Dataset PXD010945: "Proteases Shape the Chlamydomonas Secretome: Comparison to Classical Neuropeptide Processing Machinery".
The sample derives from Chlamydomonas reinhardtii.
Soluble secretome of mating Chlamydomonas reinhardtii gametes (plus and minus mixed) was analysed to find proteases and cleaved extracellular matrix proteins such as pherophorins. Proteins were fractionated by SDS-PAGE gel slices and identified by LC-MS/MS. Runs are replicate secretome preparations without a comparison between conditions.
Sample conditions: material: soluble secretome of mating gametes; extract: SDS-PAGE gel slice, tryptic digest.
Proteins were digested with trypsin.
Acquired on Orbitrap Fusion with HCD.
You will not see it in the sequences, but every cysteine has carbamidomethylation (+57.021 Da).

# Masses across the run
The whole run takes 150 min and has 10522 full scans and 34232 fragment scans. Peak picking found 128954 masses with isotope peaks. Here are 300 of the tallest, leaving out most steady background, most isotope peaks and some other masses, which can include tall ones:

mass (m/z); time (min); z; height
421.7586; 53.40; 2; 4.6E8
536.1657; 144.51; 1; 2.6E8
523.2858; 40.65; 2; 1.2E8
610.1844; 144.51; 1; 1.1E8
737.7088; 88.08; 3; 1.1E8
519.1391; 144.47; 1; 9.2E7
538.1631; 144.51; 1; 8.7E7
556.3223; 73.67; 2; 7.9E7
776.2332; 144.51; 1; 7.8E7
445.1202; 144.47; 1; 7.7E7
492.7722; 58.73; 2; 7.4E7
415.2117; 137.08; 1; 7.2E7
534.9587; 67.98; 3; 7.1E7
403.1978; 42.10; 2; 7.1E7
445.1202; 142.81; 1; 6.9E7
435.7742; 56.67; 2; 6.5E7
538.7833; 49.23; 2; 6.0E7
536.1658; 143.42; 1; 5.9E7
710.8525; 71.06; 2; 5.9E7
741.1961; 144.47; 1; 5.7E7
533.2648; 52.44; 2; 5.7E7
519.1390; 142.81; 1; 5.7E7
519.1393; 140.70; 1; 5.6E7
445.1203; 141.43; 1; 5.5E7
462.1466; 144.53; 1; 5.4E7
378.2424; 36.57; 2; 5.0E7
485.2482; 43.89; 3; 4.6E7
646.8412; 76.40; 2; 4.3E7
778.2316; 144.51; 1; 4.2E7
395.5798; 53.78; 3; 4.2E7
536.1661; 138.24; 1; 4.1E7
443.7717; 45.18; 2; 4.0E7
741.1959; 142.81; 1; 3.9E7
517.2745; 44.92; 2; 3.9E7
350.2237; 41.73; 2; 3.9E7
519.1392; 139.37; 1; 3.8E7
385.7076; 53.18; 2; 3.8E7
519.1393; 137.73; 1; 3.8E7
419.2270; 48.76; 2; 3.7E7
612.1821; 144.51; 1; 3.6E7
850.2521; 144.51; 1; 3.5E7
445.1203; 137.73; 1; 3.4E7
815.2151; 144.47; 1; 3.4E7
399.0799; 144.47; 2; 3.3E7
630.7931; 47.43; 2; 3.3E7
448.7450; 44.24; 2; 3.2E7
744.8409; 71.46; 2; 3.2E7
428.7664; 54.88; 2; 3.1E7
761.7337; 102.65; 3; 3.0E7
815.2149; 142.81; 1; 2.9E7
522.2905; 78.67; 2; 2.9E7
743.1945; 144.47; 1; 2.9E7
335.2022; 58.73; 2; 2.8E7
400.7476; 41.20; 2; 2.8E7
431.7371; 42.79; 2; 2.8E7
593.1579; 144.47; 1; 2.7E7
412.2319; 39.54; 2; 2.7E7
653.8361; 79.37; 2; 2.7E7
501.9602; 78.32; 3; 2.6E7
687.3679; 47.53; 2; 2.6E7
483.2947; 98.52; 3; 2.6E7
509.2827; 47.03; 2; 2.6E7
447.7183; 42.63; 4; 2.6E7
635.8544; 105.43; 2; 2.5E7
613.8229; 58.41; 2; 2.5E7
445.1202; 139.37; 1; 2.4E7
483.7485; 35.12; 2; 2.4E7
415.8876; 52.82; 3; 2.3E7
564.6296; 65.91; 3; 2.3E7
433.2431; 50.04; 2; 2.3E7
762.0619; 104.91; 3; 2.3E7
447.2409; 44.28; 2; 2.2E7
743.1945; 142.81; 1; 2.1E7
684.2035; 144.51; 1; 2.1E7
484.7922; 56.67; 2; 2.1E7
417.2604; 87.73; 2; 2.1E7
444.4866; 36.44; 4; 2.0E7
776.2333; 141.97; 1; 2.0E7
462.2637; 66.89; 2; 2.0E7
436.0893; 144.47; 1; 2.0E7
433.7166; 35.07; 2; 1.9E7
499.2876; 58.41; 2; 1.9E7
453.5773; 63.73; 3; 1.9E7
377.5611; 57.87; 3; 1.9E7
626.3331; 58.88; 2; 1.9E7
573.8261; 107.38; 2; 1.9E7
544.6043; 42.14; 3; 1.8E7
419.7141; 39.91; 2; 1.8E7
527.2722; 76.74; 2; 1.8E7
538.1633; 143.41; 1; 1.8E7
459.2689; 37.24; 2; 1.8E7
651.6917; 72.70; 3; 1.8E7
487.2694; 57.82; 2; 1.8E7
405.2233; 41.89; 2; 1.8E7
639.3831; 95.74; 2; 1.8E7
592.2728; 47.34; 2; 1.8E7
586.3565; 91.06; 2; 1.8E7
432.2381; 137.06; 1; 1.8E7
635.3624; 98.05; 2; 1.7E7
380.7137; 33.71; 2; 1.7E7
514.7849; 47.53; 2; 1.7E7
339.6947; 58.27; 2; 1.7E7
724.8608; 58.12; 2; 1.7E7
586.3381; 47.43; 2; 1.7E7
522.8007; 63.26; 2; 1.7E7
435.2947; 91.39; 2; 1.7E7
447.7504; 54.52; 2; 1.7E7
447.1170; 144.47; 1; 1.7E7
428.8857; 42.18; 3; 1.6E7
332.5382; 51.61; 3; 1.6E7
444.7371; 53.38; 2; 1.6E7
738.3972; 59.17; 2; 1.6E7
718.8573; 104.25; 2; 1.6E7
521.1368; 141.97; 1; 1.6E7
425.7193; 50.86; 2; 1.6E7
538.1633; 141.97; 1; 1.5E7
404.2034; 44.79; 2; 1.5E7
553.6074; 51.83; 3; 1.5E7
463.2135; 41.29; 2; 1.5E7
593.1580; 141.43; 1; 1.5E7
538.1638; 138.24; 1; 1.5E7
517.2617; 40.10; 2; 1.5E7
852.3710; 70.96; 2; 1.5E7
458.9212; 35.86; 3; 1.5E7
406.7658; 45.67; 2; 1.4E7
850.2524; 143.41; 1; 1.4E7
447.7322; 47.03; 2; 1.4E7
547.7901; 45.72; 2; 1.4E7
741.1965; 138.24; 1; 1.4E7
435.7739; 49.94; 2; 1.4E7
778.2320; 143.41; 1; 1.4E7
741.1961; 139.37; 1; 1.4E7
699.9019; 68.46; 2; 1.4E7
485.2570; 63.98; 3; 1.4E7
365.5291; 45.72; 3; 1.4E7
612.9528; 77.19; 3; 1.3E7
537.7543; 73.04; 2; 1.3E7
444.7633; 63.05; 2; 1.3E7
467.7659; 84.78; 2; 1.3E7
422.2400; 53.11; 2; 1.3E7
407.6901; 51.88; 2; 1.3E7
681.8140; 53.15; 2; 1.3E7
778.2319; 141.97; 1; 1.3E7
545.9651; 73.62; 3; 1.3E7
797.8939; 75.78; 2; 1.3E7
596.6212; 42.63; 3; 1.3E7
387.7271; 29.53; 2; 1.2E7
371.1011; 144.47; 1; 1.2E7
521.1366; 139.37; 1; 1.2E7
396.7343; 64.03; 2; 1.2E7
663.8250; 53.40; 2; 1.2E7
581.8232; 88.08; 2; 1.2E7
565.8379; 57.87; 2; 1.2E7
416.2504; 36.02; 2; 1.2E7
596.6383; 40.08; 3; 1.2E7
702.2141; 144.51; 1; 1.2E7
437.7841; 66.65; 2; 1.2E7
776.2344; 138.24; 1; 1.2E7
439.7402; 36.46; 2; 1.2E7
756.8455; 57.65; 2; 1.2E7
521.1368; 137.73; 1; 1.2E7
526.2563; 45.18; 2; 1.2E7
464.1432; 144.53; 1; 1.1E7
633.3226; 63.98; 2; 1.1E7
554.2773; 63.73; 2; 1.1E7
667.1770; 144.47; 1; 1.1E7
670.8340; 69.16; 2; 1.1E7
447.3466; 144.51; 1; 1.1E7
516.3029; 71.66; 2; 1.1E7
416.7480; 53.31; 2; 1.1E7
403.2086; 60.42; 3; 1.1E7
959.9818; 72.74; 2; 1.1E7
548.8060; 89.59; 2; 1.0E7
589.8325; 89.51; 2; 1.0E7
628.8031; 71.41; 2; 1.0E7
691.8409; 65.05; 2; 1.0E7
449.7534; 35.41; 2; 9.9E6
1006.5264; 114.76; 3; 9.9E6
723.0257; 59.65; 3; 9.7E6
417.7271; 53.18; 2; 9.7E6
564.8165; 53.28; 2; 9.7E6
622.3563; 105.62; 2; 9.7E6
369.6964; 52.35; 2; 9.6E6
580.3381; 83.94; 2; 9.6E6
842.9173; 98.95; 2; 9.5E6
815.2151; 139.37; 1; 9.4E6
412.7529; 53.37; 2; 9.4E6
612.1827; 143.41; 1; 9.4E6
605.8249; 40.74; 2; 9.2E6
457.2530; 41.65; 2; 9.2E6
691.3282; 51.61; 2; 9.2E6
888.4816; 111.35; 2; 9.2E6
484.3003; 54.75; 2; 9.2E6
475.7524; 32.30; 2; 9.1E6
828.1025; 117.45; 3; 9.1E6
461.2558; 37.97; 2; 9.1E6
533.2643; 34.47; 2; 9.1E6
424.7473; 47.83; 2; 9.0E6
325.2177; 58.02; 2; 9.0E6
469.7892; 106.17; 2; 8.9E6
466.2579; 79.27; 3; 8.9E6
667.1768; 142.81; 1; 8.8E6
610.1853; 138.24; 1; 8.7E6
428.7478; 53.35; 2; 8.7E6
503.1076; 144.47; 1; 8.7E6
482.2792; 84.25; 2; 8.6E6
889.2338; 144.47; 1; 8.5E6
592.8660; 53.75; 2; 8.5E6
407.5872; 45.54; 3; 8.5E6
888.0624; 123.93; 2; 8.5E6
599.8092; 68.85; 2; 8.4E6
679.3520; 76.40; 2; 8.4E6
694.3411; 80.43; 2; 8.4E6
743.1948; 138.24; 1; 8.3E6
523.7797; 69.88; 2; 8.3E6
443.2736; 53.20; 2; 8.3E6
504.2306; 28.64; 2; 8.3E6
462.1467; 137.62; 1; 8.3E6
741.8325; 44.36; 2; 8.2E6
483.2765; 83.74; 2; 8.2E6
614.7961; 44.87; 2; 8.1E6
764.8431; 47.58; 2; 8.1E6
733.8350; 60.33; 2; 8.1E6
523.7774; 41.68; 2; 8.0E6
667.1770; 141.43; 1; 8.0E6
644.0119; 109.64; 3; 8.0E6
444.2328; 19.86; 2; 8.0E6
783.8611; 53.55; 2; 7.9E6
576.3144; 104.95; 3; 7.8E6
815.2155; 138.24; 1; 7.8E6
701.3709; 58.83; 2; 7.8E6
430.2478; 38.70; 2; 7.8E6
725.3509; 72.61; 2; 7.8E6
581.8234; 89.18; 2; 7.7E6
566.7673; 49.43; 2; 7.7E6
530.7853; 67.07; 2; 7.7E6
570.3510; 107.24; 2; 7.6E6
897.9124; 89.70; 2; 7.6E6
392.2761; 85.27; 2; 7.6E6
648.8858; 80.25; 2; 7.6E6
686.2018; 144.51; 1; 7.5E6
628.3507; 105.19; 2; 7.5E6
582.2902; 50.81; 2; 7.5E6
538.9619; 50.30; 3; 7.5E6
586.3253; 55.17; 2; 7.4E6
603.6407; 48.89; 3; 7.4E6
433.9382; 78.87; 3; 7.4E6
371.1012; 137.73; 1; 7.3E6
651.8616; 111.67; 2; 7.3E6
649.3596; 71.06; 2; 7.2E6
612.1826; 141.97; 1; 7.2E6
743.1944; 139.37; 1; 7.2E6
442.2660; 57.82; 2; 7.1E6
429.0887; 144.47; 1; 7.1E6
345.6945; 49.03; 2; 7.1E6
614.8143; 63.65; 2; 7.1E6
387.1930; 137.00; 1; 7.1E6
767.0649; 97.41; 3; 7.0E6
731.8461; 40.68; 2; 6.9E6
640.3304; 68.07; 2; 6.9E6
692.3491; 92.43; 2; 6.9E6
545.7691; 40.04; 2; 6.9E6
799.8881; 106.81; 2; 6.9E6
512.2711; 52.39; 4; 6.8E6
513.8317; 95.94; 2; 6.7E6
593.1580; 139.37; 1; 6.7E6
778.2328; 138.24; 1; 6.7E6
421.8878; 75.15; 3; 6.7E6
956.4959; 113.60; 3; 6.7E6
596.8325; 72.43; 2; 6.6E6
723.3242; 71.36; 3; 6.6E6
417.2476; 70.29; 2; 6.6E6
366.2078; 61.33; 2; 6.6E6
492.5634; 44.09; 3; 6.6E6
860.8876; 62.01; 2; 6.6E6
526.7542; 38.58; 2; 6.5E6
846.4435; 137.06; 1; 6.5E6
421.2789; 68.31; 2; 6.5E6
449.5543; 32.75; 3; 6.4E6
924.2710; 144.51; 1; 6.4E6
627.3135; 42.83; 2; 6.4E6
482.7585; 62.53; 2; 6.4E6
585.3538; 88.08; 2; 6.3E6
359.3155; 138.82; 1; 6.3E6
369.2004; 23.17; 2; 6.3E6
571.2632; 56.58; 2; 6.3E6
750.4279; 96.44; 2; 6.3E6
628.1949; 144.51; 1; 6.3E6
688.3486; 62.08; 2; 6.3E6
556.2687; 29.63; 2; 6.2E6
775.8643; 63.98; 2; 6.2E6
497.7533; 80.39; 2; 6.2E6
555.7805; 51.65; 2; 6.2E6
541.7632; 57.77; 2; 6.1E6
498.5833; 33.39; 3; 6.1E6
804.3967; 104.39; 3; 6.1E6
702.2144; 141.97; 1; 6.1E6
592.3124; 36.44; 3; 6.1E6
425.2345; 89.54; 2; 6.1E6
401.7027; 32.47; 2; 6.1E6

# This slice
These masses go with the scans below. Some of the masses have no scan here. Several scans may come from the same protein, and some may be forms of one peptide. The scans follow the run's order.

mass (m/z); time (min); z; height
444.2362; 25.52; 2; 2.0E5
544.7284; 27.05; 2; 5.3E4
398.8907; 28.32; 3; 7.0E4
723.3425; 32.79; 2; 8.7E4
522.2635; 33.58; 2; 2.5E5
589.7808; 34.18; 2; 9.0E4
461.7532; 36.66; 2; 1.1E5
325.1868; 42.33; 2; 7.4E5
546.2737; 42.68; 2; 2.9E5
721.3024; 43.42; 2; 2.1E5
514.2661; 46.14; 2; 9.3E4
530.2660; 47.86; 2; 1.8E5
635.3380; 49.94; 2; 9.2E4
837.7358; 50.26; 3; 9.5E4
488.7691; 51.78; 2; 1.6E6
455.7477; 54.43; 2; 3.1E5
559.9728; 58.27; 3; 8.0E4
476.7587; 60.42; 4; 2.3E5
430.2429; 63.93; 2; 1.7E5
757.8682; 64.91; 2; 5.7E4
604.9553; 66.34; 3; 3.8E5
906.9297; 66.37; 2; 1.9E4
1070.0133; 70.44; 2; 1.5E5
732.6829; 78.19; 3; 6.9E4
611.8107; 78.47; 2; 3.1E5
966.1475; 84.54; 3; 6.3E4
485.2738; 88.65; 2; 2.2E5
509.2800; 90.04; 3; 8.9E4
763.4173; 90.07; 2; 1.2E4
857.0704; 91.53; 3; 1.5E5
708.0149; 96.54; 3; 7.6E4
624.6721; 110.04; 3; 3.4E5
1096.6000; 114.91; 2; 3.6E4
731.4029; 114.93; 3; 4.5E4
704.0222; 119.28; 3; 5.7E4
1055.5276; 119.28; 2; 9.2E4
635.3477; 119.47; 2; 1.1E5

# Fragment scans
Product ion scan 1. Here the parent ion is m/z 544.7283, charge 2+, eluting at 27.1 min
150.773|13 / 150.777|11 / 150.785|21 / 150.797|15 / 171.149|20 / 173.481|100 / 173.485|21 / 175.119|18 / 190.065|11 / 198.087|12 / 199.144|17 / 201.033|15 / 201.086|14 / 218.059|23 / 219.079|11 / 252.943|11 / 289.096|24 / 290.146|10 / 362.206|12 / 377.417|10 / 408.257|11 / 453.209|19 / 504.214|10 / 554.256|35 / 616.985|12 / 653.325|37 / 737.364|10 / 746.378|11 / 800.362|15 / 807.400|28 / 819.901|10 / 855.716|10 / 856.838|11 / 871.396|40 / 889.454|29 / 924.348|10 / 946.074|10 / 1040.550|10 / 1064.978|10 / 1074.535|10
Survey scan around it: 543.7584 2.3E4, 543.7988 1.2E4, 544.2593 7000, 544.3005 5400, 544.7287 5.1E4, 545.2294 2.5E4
Suggested sequence: GCAM[Oxidation]VTYDR
Assignment confidence: firm, 99%
Identified fragments: 175.12 y1 | 290.15 y2 | 453.21 y3 | 554.26 y4 | 653.33 y5 | 800.36 y6 | 871.40 y7 | 218.06 b2 | 289.10 b3 | 807.40 y7-CH4SO | 190.07 a2

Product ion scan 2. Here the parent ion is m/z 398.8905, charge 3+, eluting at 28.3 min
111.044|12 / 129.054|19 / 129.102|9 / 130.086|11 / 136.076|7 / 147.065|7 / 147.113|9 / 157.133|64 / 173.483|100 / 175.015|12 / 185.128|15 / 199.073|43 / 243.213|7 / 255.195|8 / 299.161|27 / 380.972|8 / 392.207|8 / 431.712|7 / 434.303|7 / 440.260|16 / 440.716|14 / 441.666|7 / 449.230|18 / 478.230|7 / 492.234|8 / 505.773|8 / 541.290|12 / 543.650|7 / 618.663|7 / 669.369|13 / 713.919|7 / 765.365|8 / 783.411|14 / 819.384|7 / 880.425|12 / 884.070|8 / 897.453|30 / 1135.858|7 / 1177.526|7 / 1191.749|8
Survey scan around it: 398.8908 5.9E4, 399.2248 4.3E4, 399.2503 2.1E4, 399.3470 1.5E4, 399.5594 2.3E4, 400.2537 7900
Suggested sequence: IAINNTQHGVK
Assignment confidence: firm, 99%
Identified fragments: 147.11 y1 | 440.26 y4 | 669.37 y6 | 783.41 y7 | 392.21 y7++ | 897.45 y8 | 449.23 y8++ | 505.77 y9++ | 541.29 y10++ | 185.13 b2 | 129.10 y1-H2O | 130.09 y1-NH3 | 880.43 y8-NH3 | 440.72 y8-NH3++ | 157.13 a2

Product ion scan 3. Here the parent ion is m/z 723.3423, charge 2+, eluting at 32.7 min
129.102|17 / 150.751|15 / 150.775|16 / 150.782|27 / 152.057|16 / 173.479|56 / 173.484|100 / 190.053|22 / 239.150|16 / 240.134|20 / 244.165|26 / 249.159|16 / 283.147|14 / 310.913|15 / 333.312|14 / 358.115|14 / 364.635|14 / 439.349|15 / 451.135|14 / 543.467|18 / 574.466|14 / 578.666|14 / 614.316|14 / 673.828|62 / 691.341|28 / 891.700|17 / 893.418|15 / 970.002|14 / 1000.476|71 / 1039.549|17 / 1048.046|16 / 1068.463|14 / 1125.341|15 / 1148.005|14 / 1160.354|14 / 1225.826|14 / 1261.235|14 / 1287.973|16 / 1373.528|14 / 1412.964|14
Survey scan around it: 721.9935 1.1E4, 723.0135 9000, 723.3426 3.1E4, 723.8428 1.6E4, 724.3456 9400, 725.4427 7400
Suggested sequence: [Acetyl]-M[Oxidation]QKPEAVCAEPK
Assignment confidence: good, 90%
Identified fragments: 244.17 y2 | 1000.48 y9 | 190.05 b1 | 129.10 y1-H2O | 691.34 p-CH4SO++

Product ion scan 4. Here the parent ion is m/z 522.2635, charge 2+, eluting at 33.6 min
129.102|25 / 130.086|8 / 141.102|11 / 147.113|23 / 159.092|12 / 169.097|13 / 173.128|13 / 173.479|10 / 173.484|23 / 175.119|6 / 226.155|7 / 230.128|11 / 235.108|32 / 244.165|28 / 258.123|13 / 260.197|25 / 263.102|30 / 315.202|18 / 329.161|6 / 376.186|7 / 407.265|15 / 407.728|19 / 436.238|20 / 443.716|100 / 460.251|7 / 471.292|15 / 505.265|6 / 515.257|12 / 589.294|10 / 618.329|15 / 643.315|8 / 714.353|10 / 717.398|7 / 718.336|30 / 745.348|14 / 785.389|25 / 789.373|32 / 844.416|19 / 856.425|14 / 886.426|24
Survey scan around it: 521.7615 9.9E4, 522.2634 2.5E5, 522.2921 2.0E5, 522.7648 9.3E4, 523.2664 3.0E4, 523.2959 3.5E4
Suggested sequence: GDGPVM[Oxidation]GVAPK
Assignment confidence: firm, 99%
Identified fragments: 147.11 y1 | 244.17 y2 | 315.20 y3 | 471.29 y5 | 618.33 y6 | 717.40 y7 | 407.73 y8++ | 436.24 y9++ | 129.10 y1-H2O | 130.09 y1-NH3 | 226.16 y2-H2O

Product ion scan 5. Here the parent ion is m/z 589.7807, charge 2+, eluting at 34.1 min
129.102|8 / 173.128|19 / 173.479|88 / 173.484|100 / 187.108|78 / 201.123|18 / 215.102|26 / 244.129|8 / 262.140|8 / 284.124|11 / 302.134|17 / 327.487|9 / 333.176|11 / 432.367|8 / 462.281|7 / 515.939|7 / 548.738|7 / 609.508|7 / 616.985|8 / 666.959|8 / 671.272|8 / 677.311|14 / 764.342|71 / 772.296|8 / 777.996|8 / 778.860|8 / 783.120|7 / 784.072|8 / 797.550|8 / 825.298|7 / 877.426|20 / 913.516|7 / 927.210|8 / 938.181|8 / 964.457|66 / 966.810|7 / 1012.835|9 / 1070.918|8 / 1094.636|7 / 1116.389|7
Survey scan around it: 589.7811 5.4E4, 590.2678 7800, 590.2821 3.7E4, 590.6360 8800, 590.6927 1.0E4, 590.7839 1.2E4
Suggested sequence: DVSLSSQEADK
Assignment confidence: firm, 99%
Identified fragments: 262.14 y2 | 333.18 y3 | 677.31 y6 | 764.34 y7 | 877.43 y8 | 964.46 y9 | 215.10 b2 | 302.13 b3 | 129.10 y1-H2O | 244.13 y2-H2O | 284.12 b3-H2O | 187.11 a2 | 173.13 internal-SL-CO | 201.12 internal-SL

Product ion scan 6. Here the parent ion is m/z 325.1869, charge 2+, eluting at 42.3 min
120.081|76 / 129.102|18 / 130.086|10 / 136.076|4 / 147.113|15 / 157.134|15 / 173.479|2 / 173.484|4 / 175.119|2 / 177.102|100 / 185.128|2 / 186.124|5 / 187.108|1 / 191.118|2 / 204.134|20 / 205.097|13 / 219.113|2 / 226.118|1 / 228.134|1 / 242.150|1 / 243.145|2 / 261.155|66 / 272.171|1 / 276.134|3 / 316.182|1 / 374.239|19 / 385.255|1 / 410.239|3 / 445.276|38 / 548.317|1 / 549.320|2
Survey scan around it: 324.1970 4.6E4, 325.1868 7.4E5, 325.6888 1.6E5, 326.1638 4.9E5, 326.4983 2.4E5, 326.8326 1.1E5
Suggested sequence: GFAIGGK
Assignment confidence: firm, 99%
Identified fragments: 147.11 y1 | 204.13 y2 | 261.16 y3 | 374.24 y4 | 445.28 y5 | 205.10 b2 | 276.13 b3 | 129.10 y1-H2O | 130.09 y1-NH3 | 186.12 y2-H2O | 187.11 y2-NH3 | 243.15 y3-H2O | 177.10 a2 | 316.18 p-H2O++ | 157.13 internal-AI-CO | 185.13 internal-AI | 191.12 internal-FA-CO | 219.11 internal-FA | 228.13 internal-IGG | 242.15 internal-AIG | 120.08 F immonium

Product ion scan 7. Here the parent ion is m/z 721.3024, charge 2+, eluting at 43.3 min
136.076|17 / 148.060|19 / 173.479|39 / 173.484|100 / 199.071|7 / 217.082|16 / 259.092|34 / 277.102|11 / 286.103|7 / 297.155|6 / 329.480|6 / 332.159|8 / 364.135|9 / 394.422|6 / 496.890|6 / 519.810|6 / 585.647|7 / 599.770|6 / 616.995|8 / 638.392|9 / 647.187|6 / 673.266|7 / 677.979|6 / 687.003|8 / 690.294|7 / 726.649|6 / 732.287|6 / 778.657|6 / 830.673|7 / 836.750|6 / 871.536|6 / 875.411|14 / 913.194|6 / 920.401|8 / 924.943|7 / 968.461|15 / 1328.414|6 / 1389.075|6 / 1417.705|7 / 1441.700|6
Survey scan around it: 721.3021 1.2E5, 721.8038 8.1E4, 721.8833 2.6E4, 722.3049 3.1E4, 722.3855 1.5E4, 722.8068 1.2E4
Suggested sequence: VSYTEDGPAASSEE
Assignment confidence: good, 90%
Identified fragments: 148.06 y1 | 277.10 y2 | 364.14 y3 | 690.29 y7 | 920.40 b9 | 259.09 y2-H2O | 332.16 b3-H2O | 297.16 internal-GPAA | 136.08 Y immonium

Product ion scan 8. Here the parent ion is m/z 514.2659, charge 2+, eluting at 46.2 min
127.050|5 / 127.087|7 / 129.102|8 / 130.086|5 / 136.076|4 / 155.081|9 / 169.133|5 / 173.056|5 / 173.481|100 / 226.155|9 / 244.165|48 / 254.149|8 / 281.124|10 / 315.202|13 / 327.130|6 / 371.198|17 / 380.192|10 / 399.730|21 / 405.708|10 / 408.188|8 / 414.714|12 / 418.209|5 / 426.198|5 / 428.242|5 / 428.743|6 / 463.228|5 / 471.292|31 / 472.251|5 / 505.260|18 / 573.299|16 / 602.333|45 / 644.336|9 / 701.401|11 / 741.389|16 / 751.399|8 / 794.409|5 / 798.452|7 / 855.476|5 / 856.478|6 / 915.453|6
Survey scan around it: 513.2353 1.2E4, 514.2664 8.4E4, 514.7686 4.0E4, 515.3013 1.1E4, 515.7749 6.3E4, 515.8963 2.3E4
Relative to scan 4, this peptide measures about 16.00 Da lighter. The peaks in common include scan 4's y2, y3 and y5. Moved by the same mass, divided by the ion's charge: scan 4's y6 to 602.33, y7 to 701.40, y8++ to 399.73, y9++ to 428.24.
Suggested sequence: GDGPVMGVAPK
Assignment confidence: firm, 99%
Identified fragments: 244.17 y2 | 315.20 y3 | 471.29 y5 | 602.33 y6 | 701.40 y7 | 798.45 y8 | 399.73 y8++ | 855.48 y9 | 428.24 y9++ | 173.06 b2 | 327.13 b4 | 426.20 b5 | 129.10 y1-H2O | 130.09 y1-NH3 | 226.16 y2-H2O | 408.19 b5-H2O | 505.26 p-H2O++ | 127.09 internal-GP-CO | 155.08 internal-GP | 254.15 internal-GPV

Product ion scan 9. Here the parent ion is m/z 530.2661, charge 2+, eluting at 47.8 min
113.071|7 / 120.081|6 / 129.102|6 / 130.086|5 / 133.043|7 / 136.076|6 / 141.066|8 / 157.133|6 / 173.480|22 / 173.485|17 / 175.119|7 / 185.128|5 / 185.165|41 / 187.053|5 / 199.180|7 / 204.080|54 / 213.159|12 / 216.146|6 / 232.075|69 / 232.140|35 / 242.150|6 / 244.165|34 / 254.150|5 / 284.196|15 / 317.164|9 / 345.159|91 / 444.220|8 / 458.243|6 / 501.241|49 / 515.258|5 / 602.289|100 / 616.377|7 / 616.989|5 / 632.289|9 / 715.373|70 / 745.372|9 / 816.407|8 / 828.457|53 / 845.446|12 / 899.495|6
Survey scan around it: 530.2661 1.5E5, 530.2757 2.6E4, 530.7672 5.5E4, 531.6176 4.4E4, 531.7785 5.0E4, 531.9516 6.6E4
Suggested sequence: CALITGPDGR
Assignment confidence: firm, 99%
Identified fragments: 175.12 y1 | 232.14 y2 | 444.22 y4 | 501.24 y5 | 602.29 y6 | 715.37 y7 | 828.46 y8 | 899.50 y9 | 232.08 b2 | 345.16 b3 | 458.24 b4 | 133.04 a1 | 204.08 a2 | 317.16 a3 | 157.13 internal-AL-CO | 185.13 internal-AL

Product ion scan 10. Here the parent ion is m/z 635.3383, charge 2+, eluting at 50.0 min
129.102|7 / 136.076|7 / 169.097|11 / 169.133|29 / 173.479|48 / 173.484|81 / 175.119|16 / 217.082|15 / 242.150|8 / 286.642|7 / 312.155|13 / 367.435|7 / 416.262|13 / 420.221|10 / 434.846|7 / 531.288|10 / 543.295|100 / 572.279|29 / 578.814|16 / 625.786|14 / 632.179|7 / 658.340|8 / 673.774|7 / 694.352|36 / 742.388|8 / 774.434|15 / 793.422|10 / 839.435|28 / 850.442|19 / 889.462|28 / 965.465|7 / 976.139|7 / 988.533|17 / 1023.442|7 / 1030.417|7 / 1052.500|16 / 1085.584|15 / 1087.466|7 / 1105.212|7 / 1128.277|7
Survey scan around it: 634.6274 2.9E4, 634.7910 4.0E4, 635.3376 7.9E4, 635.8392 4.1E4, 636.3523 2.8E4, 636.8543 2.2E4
Suggested sequence: [Acetyl]-AAPVDLEEQKK
Assignment confidence: firm, 99%
Identified fragments: 774.43 y6 | 889.46 y7 | 988.53 y8 | 1085.58 y9 | 543.30 y9++ | 578.81 y10++ | 129.10 y1-H2O | 312.16 internal-PVD
Apparently also in the isolation window: TDSDGVYDAVAR [z=2] - 175.12 y1 | 217.08 b2 | 416.26 y4 | 531.29 y5 | 694.35 y6 | 793.42 y7 | 850.44 y8 | 965.47 y9 | 1052.50 y10

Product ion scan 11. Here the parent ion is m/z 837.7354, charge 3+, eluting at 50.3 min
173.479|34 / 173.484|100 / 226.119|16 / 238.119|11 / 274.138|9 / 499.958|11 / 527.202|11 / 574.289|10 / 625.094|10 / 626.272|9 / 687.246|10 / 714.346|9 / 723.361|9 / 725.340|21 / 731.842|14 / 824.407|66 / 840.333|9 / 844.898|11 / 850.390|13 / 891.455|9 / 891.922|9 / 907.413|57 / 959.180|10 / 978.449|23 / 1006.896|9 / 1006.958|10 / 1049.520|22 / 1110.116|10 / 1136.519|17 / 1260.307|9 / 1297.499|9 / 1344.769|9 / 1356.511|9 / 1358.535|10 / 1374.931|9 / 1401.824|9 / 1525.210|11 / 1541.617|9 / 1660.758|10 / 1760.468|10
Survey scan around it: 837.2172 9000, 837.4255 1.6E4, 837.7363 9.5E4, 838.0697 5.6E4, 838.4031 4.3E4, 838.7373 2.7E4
Suggested sequence: CAHSAVVVPGAPASASAAGGSTEGGASGK
Assignment confidence: good, 90%
Identified fragments: 850.39 y10 | 907.41 y11 | 978.45 y12 | 1136.52 y14 | 731.84 y18++ | 527.20 b5 | 626.27 b6 | 725.34 b7 | 824.41 b8 | 1049.52 b11 | 274.14 y3-NH3 | 226.12 internal-PGA

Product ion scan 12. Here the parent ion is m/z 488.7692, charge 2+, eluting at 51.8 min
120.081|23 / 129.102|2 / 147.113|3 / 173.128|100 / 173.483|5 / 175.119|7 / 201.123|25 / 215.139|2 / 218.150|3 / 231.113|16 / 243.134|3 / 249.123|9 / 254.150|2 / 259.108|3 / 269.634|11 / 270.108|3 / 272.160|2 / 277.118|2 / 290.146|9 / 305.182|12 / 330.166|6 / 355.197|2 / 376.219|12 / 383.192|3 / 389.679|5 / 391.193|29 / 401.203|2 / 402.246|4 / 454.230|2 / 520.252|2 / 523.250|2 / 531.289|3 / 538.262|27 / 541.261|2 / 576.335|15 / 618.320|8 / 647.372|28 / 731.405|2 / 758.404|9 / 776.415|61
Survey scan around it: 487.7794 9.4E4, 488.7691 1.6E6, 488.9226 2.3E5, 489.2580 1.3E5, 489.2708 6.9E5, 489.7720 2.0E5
Suggested sequence: SLEASLASAK
Assignment confidence: firm, 99%
Identified fragments: 147.11 y1 | 218.15 y2 | 305.18 y3 | 376.22 y4 | 576.34 y6 | 647.37 y7 | 776.42 y8 | 201.12 b2 | 330.17 b3 | 401.20 b4 | 129.10 y1-H2O | 758.40 y8-H2O | 383.19 b4-H2O | 173.13 a2 | 215.14 internal-LE-CO | 243.13 internal-LE | 254.15 internal-ASL-H2O | 272.16 internal-ASL

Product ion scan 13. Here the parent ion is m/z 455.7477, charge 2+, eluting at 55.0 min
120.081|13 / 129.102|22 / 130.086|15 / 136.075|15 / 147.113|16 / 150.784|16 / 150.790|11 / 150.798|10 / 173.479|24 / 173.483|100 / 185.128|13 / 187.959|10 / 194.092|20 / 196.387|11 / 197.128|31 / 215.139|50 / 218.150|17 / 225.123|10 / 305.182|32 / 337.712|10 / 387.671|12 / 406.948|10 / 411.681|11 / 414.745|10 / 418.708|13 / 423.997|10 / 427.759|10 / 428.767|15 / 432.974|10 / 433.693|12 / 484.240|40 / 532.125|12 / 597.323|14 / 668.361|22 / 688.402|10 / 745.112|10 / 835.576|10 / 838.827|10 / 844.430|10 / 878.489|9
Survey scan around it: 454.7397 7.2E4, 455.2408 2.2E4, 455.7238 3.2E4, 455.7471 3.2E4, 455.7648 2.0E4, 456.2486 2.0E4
Suggested sequence: no confident match

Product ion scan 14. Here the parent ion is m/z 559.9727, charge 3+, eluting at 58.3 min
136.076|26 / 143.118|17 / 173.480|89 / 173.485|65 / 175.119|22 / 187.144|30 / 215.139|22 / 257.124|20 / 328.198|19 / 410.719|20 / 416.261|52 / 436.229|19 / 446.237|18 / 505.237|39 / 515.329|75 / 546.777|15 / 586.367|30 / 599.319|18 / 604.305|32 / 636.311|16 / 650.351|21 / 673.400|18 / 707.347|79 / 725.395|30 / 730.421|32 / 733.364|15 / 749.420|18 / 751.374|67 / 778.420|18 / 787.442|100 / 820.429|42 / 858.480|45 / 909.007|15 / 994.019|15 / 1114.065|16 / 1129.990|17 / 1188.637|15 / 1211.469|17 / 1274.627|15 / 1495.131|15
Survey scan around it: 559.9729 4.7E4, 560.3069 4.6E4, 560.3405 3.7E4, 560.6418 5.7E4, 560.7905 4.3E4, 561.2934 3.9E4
Suggested sequence: AVGHAAEALAGGSAVVAAR
Assignment confidence: firm, 99%
Identified fragments: 175.12 y1 | 416.26 y4 | 515.33 y5 | 586.37 y6 | 673.40 y7 | 730.42 y8 | 787.44 y9 | 858.48 y10 | 436.23 b5 | 636.31 b7 | 707.35 b8 | 820.43 b9 | 410.72 b9++ | 446.24 b10++ | 546.78 b13++ | 328.20 y7-H2O++ | 143.12 a2

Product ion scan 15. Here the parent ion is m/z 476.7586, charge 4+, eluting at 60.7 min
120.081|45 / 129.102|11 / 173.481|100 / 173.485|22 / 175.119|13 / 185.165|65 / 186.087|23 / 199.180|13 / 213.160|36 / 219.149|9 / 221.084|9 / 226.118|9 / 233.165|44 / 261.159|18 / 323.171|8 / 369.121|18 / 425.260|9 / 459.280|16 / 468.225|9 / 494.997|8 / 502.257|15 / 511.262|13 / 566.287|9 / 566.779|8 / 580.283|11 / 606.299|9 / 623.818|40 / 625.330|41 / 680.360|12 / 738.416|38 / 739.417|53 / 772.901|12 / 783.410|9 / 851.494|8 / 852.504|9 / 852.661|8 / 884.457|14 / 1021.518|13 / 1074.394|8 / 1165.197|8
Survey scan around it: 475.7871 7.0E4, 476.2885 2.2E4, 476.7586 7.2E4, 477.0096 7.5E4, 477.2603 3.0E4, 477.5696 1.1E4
Suggested sequence: LFVGQIPQHTTEQHIR
Assignment confidence: firm, 99%
Identified fragments: 175.12 y1 | 425.26 y3 | 783.41 y6 | 884.46 y7 | 1021.52 y8 | 511.26 y8++ | 623.82 y10++ | 680.36 y11++ | 772.90 y13++ | 261.16 b2 | 502.26 y8-H2O++ | 566.29 y9-H2O++ | 566.78 y9-NH3++ | 738.42 b7-NH3 | 233.17 a2 | 120.08 F immonium

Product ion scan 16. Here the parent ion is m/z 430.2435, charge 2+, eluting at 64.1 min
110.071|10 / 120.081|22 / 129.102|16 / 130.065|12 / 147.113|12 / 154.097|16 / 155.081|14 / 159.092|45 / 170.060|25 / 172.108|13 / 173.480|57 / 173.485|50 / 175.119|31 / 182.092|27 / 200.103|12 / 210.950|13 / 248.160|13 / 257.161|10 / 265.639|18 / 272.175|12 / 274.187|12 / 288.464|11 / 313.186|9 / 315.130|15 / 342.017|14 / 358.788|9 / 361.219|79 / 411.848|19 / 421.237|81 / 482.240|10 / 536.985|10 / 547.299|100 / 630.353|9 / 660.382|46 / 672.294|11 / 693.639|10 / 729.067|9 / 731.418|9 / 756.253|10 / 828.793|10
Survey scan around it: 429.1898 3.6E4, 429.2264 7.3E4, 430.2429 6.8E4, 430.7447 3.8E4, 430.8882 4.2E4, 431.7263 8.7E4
Suggested sequence: QAIWSVR
Assignment confidence: fair, 65%
Lower-ranked matches: AGALWSVR (speculative, 35%)
Identified fragments for the leading candidate: 175.12 y1 | 274.19 y2 | 361.22 y3 | 547.30 y4 | 660.38 y5 | 731.42 y6 | 200.10 b2 | 313.19 b3 | 257.16 y2-NH3 | 265.64 y4-NH3++ | 182.09 b2-H2O | 482.24 b4-NH3 | 172.11 a2 | 421.24 p-H2O++ | 159.09 W immonium

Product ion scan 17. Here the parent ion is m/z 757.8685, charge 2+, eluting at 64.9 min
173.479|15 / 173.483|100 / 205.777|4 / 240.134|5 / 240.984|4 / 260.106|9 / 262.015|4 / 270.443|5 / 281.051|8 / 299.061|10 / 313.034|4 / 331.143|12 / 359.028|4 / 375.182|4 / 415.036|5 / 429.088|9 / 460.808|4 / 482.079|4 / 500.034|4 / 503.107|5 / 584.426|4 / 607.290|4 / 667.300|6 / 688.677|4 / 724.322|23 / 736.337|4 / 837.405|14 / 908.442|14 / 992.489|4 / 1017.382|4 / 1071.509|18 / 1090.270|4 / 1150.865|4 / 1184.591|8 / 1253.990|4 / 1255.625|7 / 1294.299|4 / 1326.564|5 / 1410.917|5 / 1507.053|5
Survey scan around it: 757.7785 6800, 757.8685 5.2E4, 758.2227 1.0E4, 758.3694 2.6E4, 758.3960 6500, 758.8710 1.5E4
Suggested sequence: VCAIYALGSSSGSSR
Assignment confidence: firm, 99%
Identified fragments: 667.30 y7 | 724.32 y8 | 837.41 y9 | 908.44 y10 | 1071.51 y11 | 1184.59 y12 | 1255.63 y13 | 260.11 b2 | 331.14 b3 | 607.29 b5

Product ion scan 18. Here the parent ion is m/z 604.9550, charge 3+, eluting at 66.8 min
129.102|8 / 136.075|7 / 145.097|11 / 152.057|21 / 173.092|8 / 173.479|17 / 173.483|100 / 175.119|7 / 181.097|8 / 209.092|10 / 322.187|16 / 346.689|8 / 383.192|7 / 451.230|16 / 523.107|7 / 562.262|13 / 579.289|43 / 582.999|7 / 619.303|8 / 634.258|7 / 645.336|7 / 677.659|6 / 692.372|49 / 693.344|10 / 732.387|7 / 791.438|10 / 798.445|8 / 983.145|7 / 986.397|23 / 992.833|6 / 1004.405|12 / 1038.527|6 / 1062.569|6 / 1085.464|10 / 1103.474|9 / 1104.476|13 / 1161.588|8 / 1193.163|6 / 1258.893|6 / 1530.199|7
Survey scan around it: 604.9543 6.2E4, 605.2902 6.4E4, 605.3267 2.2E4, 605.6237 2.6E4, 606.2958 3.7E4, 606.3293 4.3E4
Suggested sequence: EPSNSHPDGTVLQEFR
Assignment confidence: firm, 99%
Identified fragments: 175.12 y1 | 322.19 y2 | 451.23 y3 | 579.29 y4 | 692.37 y5 | 346.69 y5++ | 791.44 y6 | 1161.59 y10 | 693.34 y12++ | 562.26 y4-NH3 | 209.09 b2-H2O | 634.26 b6-H2O | 1004.41 b10-H2O | 1103.47 b11-H2O

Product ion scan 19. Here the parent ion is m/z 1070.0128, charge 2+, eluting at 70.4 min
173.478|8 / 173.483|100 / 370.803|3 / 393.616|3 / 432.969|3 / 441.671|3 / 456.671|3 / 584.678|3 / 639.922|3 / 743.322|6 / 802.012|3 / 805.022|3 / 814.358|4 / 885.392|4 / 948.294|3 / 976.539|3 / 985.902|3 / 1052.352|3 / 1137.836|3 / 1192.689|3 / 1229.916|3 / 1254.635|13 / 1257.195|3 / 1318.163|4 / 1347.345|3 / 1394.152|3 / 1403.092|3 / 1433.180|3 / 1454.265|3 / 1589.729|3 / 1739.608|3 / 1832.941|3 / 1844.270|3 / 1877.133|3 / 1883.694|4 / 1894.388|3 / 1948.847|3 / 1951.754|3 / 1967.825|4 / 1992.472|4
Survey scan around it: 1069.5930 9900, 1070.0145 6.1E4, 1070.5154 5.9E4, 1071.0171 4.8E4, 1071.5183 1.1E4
Suggested sequence: AAEEAEAAAAPAEEAAATPLER
Assignment confidence: tentative, 60%
Identified fragments: 1254.64 y12 | 743.32 b8 | 814.36 b9 | 885.39 b10

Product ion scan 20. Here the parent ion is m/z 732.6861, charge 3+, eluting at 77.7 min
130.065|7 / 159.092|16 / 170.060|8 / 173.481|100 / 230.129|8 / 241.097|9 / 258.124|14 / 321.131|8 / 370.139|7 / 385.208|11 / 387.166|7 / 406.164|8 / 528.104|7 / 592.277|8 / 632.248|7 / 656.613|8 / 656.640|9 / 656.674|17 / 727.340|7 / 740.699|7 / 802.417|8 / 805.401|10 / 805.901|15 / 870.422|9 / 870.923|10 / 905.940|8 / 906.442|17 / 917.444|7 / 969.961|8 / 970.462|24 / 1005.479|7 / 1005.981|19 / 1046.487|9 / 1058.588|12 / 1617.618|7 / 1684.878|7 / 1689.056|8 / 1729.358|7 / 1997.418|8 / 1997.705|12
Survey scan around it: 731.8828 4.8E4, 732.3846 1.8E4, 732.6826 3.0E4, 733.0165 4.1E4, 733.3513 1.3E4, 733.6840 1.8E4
Suggested sequence: WAEAELAIEHEN[Deamidated]GTANLGGGR
Assignment confidence: good, 90%
Identified fragments: 802.42 y9 | 917.44 y10 | 1046.49 y11 | 592.28 y12++ | 805.40 y16++ | 969.96 y19++ | 1005.48 y20++ | 258.12 b2 | 387.17 b3 | 230.13 a2 | 385.21 internal-AELA | 159.09 W immonium | 805.90 y16++ isotope

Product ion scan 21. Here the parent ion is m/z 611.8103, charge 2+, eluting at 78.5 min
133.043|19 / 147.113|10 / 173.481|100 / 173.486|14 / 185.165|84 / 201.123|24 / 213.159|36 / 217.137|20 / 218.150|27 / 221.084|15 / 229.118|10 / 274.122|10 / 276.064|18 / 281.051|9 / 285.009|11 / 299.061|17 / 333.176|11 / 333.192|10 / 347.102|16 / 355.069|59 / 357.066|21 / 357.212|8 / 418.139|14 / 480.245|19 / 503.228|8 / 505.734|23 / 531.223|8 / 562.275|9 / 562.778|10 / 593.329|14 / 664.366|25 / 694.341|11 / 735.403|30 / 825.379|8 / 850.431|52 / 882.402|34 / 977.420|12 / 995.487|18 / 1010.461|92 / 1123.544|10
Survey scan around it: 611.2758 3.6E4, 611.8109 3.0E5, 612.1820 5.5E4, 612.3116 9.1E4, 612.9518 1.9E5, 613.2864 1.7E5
Suggested sequence: VLCDAALFDAK
Assignment confidence: firm, 99%
Identified fragments: 147.11 y1 | 218.15 y2 | 333.18 y3 | 480.25 y4 | 593.33 y5 | 664.37 y6 | 735.40 y7 | 850.43 y8 | 1010.46 y9 | 505.73 y9++ | 1123.54 y10 | 562.28 y10++ | 213.16 b2 | 201.12 y2-NH3 | 185.17 a2 | 274.12 internal-LC | 276.06 internal-CD | 347.10 internal-CDA | 418.14 internal-CDAA | 133.04 C(cam) immonium | 562.78 y10++ isotope

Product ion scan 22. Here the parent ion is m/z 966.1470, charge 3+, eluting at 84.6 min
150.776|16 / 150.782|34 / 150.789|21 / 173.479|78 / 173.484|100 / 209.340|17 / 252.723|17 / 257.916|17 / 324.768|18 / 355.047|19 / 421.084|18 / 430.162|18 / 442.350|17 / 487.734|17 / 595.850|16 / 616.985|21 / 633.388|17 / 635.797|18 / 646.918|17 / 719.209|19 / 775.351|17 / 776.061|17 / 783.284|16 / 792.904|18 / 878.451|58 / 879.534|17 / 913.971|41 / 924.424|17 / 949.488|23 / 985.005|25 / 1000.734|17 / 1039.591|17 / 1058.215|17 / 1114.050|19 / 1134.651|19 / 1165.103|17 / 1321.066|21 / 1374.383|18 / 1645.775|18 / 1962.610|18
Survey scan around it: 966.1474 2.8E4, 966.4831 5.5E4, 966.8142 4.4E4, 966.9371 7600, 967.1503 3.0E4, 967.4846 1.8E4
Suggested sequence: AVLQEEEEAAAPSASGNLRPAVCVWNK
Assignment confidence: tentative, 60%
Identified fragments: 878.45 y16++ | 913.97 y17++ | 949.49 y18++ | 985.01 y19++ | 1114.05 y21++

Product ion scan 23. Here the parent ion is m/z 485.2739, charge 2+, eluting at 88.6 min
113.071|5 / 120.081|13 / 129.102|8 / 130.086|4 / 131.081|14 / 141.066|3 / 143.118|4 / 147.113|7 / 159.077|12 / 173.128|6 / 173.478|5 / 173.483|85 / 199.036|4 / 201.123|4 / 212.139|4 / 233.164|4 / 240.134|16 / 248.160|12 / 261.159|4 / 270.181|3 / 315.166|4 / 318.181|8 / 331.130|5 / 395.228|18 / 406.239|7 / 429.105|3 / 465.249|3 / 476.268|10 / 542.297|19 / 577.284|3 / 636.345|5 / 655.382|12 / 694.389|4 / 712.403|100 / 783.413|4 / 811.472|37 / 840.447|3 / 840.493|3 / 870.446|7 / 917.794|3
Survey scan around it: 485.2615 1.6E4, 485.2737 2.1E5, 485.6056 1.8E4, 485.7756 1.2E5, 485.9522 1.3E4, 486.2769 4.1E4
Suggested sequence: GTVGLFFTK
Assignment confidence: firm, 99%
Identified fragments: 147.11 y1 | 248.16 y2 | 395.23 y3 | 542.30 y4 | 655.38 y5 | 712.40 y6 | 811.47 y7 | 406.24 y7++ | 159.08 b2 | 315.17 b4 | 129.10 y1-H2O | 130.09 y1-NH3 | 694.39 y6-H2O | 141.07 b2-H2O | 240.13 b3-H2O | 131.08 a2 | 476.27 p-H2O++ | 173.13 internal-TV-CO | 201.12 internal-TV | 233.16 internal-LF-CO | 261.16 internal-LF | 270.18 internal-VGL | 318.18 internal-GLF | 465.25 internal-GLFF | 120.08 F immonium

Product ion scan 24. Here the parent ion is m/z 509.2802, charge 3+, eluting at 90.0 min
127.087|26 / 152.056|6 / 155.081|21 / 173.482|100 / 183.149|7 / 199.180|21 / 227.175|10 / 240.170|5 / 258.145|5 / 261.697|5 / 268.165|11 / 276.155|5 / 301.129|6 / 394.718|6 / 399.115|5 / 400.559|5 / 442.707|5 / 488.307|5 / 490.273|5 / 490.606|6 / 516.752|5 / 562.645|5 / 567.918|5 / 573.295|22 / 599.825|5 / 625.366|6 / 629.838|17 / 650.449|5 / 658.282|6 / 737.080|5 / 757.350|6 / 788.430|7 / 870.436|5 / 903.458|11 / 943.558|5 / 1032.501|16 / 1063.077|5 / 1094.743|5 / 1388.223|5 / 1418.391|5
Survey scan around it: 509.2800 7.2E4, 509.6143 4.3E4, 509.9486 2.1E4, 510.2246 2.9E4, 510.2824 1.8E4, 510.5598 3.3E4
Suggested sequence: GPILLEDYHLVEK
Assignment confidence: firm, 99%
Identified fragments: 276.16 y2 | 488.31 y4 | 625.37 y5 | 788.43 y6 | 394.72 y6++ | 903.46 y7 | 1032.50 y8 | 516.75 y8++ | 573.30 y9++ | 629.84 y10++ | 490.27 y12+++ | 155.08 b2 | 268.17 b3 | 258.15 y2-H2O | 127.09 a2 | 240.17 a3 | 199.18 internal-IL-CO | 227.18 internal-IL | 301.13 internal-YH | 490.61 y12+++ isotope

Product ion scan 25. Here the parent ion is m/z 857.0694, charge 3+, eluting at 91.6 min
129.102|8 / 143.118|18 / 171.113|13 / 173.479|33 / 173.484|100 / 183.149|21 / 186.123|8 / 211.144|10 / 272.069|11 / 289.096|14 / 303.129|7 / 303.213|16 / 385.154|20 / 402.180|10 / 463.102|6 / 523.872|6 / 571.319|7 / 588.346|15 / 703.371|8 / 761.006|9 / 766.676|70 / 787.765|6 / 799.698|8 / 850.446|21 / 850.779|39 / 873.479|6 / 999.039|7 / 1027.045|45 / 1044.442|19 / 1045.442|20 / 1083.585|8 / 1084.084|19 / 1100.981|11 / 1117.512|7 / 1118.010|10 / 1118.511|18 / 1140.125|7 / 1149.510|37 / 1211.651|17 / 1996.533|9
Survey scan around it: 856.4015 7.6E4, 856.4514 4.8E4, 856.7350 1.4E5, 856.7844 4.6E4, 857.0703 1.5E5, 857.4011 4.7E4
Suggested sequence: unknown

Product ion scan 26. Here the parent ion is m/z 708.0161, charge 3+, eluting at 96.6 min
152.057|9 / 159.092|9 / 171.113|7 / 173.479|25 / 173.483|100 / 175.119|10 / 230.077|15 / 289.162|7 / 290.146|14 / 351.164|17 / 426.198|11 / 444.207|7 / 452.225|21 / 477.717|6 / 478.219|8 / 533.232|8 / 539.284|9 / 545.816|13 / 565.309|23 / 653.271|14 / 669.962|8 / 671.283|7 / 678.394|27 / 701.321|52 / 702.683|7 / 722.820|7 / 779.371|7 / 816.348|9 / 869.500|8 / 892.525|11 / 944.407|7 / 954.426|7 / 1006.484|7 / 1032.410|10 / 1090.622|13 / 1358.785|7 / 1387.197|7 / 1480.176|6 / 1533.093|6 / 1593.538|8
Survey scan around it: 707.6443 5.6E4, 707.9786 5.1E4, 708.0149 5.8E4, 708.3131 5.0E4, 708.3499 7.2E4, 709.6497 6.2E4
Suggested sequence: EM[Oxidation]HTGVM[Oxidation]VDPTTLLIYGGR
Assignment confidence: good, 90%
Identified fragments: 175.12 y1 | 289.16 y3 | 452.23 y4 | 565.31 y5 | 678.39 y6 | 892.53 y8 | 1090.62 y10 | 545.82 y10++ | 671.28 b6 | 1032.41 b9 | 722.82 b13++ | 779.37 b14++ | 653.27 b6-H2O
Apparently also in the isolation window: DNLTLWTSDMQDPAAGDDR [z=3] - 230.08 b2 | 290.15 y2 | 444.21 b4 | 533.23 y5 | 701.32 y7 | 816.35 y8 | 944.41 y9

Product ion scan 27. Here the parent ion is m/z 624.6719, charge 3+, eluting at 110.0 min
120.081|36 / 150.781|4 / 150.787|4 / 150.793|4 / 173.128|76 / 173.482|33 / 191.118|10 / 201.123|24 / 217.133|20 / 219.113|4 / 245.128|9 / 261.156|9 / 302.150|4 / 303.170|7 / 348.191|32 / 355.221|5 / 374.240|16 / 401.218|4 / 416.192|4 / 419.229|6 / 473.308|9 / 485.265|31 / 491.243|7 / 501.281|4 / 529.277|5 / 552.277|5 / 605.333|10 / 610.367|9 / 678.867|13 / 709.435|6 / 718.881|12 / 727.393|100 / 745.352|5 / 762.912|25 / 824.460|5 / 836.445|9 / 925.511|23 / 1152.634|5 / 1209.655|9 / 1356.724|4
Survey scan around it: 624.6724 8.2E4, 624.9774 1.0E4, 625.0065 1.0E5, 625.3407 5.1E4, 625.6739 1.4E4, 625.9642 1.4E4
Suggested sequence: SLFAPFGNITDVHVLNK
Assignment confidence: firm, 99%
Identified fragments: 261.16 y2 | 374.24 y3 | 473.31 y4 | 610.37 y5 | 709.44 y6 | 355.22 y6++ | 824.46 y7 | 925.51 y8 | 1152.63 y10 | 1209.66 y11 | 605.33 y11++ | 1356.72 y12 | 678.87 y12++ | 727.39 y13++ | 762.91 y14++ | 836.45 y15++ | 201.12 b2 | 348.19 b3 | 419.23 b4 | 718.88 y13-NH3++ | 401.22 b4-H2O | 173.13 a2 | 191.12 internal-FA-CO | 217.13 internal-PF-CO | 219.11 internal-FA | 245.13 internal-PF | 302.15 internal-PFG | 416.19 internal-PFGN | 529.28 internal-PFGNI | 120.08 F immonium

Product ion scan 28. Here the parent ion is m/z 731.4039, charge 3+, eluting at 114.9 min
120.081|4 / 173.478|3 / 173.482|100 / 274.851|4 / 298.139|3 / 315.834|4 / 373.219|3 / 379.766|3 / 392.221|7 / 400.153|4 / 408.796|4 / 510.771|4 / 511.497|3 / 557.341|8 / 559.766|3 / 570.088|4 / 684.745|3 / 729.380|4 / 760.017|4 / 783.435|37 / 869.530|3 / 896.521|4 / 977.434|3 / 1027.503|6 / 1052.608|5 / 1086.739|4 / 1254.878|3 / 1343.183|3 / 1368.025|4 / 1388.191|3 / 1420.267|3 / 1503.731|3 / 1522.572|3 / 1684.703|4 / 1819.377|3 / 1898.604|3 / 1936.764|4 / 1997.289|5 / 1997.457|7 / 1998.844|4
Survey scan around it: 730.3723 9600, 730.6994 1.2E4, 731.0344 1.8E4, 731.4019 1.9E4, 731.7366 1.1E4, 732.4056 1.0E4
Suggested sequence: TVQAGLGDEGVLGVIPEALTPR
Assignment confidence: good, 90%
Identified fragments: 373.22 y3 | 557.34 y5 | 783.44 y7 | 392.22 y7++ | 896.52 y8 | 1052.61 y10 | 1027.50 b11 | 298.14 internal-PEA

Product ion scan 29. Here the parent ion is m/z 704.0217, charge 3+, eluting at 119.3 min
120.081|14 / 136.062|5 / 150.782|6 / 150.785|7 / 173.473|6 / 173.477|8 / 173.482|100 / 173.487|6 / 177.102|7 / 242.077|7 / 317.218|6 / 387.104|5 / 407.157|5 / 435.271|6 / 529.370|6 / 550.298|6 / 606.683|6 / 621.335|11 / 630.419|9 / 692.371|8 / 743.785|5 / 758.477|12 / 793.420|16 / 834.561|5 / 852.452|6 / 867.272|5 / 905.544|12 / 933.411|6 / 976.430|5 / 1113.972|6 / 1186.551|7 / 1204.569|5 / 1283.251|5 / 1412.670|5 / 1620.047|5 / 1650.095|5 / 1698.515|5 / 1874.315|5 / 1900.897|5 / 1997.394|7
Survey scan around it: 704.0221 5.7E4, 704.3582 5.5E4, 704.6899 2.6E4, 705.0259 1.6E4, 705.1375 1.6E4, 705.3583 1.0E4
Suggested sequence: GFFEVTHDISALTAADFLR
Assignment confidence: good, 90%
Identified fragments: 435.27 y3 | 550.30 y4 | 621.34 y5 | 692.37 y6 | 793.42 y7 | 933.41 b8 | 1204.57 b11 | 1186.55 b11-H2O | 177.10 a2 | 120.08 F immonium

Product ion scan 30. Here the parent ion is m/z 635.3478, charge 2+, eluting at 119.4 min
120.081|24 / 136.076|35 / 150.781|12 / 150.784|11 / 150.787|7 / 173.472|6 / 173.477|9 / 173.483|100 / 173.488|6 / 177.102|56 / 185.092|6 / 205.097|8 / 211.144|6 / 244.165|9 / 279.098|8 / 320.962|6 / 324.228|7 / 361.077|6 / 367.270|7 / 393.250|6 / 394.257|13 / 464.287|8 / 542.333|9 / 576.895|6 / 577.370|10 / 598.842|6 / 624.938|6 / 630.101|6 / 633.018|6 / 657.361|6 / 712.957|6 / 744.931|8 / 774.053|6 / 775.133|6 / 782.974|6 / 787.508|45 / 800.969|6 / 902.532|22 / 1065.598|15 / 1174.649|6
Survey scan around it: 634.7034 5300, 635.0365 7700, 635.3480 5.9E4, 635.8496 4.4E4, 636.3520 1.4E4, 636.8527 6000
Suggested sequence: GFYDPLLAFVK
Assignment confidence: firm, 99%
Identified fragments: 393.25 y3 | 464.29 y4 | 577.37 y5 | 787.51 y7 | 394.26 y7++ | 902.53 y8 | 1065.60 y9 | 205.10 b2 | 177.10 a2 | 211.14 internal-PL | 279.10 internal-YD | 324.23 internal-PLL | 542.33 internal-PLLAF | 120.08 F immonium | 136.08 Y immonium

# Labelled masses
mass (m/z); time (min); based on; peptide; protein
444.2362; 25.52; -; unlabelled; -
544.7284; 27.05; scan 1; GCAM[Oxidation]VTYDR; RRM domain-containing protein (A0A2K3DXG9)
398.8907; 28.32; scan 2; IAINNTQHGVK; AP-1 complex subunit gamma (A0A2K3CVC5)
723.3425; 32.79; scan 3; [Acetyl]-M[Oxidation]QKPEAVCAEPK; RRM domain-containing protein (A0A2K3DXG9)
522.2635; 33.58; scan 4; GDGPVM[Oxidation]GVAPK; RRM domain-containing protein (A0A2K3DXG9)
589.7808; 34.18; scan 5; DVSLSSQEADK; Cytokinin riboside 5'-monophosphate phosphoribohydrolase (A0A2K3DKQ2)
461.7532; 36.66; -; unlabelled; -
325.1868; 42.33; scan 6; GFAIGGK; CGE1
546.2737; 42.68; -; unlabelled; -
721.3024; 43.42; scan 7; VSYTEDGPAASSEE; CGE1
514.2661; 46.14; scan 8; GDGPVMGVAPK; RRM domain-containing protein (A0A2K3DXG9)
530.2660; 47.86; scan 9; CALITGPDGR; RRM domain-containing protein (A0A2K3DXG9)
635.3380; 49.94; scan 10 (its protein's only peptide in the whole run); [Acetyl]-AAPVDLEEQKK; Vta1/callose synthase N-terminal domain-containing protein (A0A2K3DVA8) (rests on one peptide)
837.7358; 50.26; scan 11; CAHSAVVVPGAPASASAAGGSTEGGASGK; Galactose oxidase (A0A2K3CUS2)
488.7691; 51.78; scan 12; SLEASLASAK; CGE1
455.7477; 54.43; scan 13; unlabelled; -
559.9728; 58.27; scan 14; AVGHAAEALAGGSAVVAAR; Uncharacterized protein (A0A2K3E7B0)
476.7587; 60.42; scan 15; LFVGQIPQHTTEQHIR; RRM domain-containing protein (A0A2K3DXG9)
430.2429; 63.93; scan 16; QAIWSVR (uncertain); PF20, if the peptide is right
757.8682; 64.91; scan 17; VCAIYALGSSSGSSR; Uncharacterized protein (A0A2K3E7B0)
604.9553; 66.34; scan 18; EPSNSHPDGTVLQEFR; CGE1
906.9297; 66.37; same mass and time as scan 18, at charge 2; EPSNSHPDGTVLQEFR; CGE1
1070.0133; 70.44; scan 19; AAEEAEAAAAPAEEAAATPLER (uncertain); CGE1, if the peptide is right
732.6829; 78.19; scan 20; WAEAELAIEHEN[Deamidated]GTANLGGGR; RRM domain-containing protein (A0A2K3DXG9)
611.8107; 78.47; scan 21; VLCDAALFDAK; Galactose oxidase (A0A2K3CUS2)
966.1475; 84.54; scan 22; AVLQEEEEAAAPSASGNLRPAVCVWNK (uncertain); Uncharacterized protein (A0A2K3E7B0), if the peptide is right
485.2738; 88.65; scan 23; GTVGLFFTK; Ribosome assembly factor mrt4 (A0A2K3DMS1)
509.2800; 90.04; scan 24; GPILLEDYHLVEK; Catalase (A8J537)
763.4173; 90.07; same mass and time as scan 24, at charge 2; GPILLEDYHLVEK; Catalase (A8J537)
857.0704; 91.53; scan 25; unlabelled; -
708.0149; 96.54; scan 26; EM[Oxidation]HTGVM[Oxidation]VDPTTLLIYGGR; Galactose oxidase (A0A2K3CUS2)
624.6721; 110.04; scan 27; SLFAPFGNITDVHVLNK; RRM domain-containing protein (A0A2K3DXG9)
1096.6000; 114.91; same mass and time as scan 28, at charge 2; TVQAGLGDEGVLGVIPEALTPR; Cytokinin riboside 5'-monophosphate phosphoribohydrolase (A0A2K3DKQ2)
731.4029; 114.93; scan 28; TVQAGLGDEGVLGVIPEALTPR; Cytokinin riboside 5'-monophosphate phosphoribohydrolase (A0A2K3DKQ2)
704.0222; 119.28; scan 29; GFFEVTHDISALTAADFLR; Catalase (A8J537)
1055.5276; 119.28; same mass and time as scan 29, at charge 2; GFFEVTHDISALTAADFLR; Catalase (A8J537)
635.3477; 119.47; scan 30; GFYDPLLAFVK; Cytokinin riboside 5'-monophosphate phosphoribohydrolase (A0A2K3DKQ2)

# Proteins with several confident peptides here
- Scans 1, 3, 4, 8, 9, 15, 20 and 27: 7 peptides of RRM domain-containing protein (CHLRE_03g177200v5, A0A2K3DXG9). These scans cover residues 1-12, 40-49, 52-81, 95-105 and 107-139 of its 436 residues.
- Scans 5, 28 and 30: 3 peptides of Cytokinin riboside 5'-monophosphate phosphoribohydrolase (CHLRE_07g340900v5, A0A2K3DKQ2). These scans cover residues 131-152, 218-228 and 279-289 of its 296 residues.
- Scans 6, 7, 12 and 18: 4 peptides of GrpE protein homolog (CGE1, Q945T2). These scans cover residues 103-112, 213-228, 230-236 and 245-258 of its 258 residues. Scan 19 may belong here too.
- Scans 11, 21 and 26: 3 peptides of Galactose oxidase (CHLRE_16g685500v5, A0A2K3CUS2). These scans cover residues 176-194, 217-227 and 242-270 of its 382 residues.
- Scans 14 and 17: 2 peptides of Uncharacterized protein (CHLRE_01g037650v5, A0A2K3E7B0). These scans cover residues 103-117 and 250-268 of its 282 residues. Scan 22 may belong here too.
- Scans 24 and 29: 2 peptides of Catalase (CHLRE_09g417150v5, A8J537). These scans cover residues 38-50 and 73-91 of its 493 residues.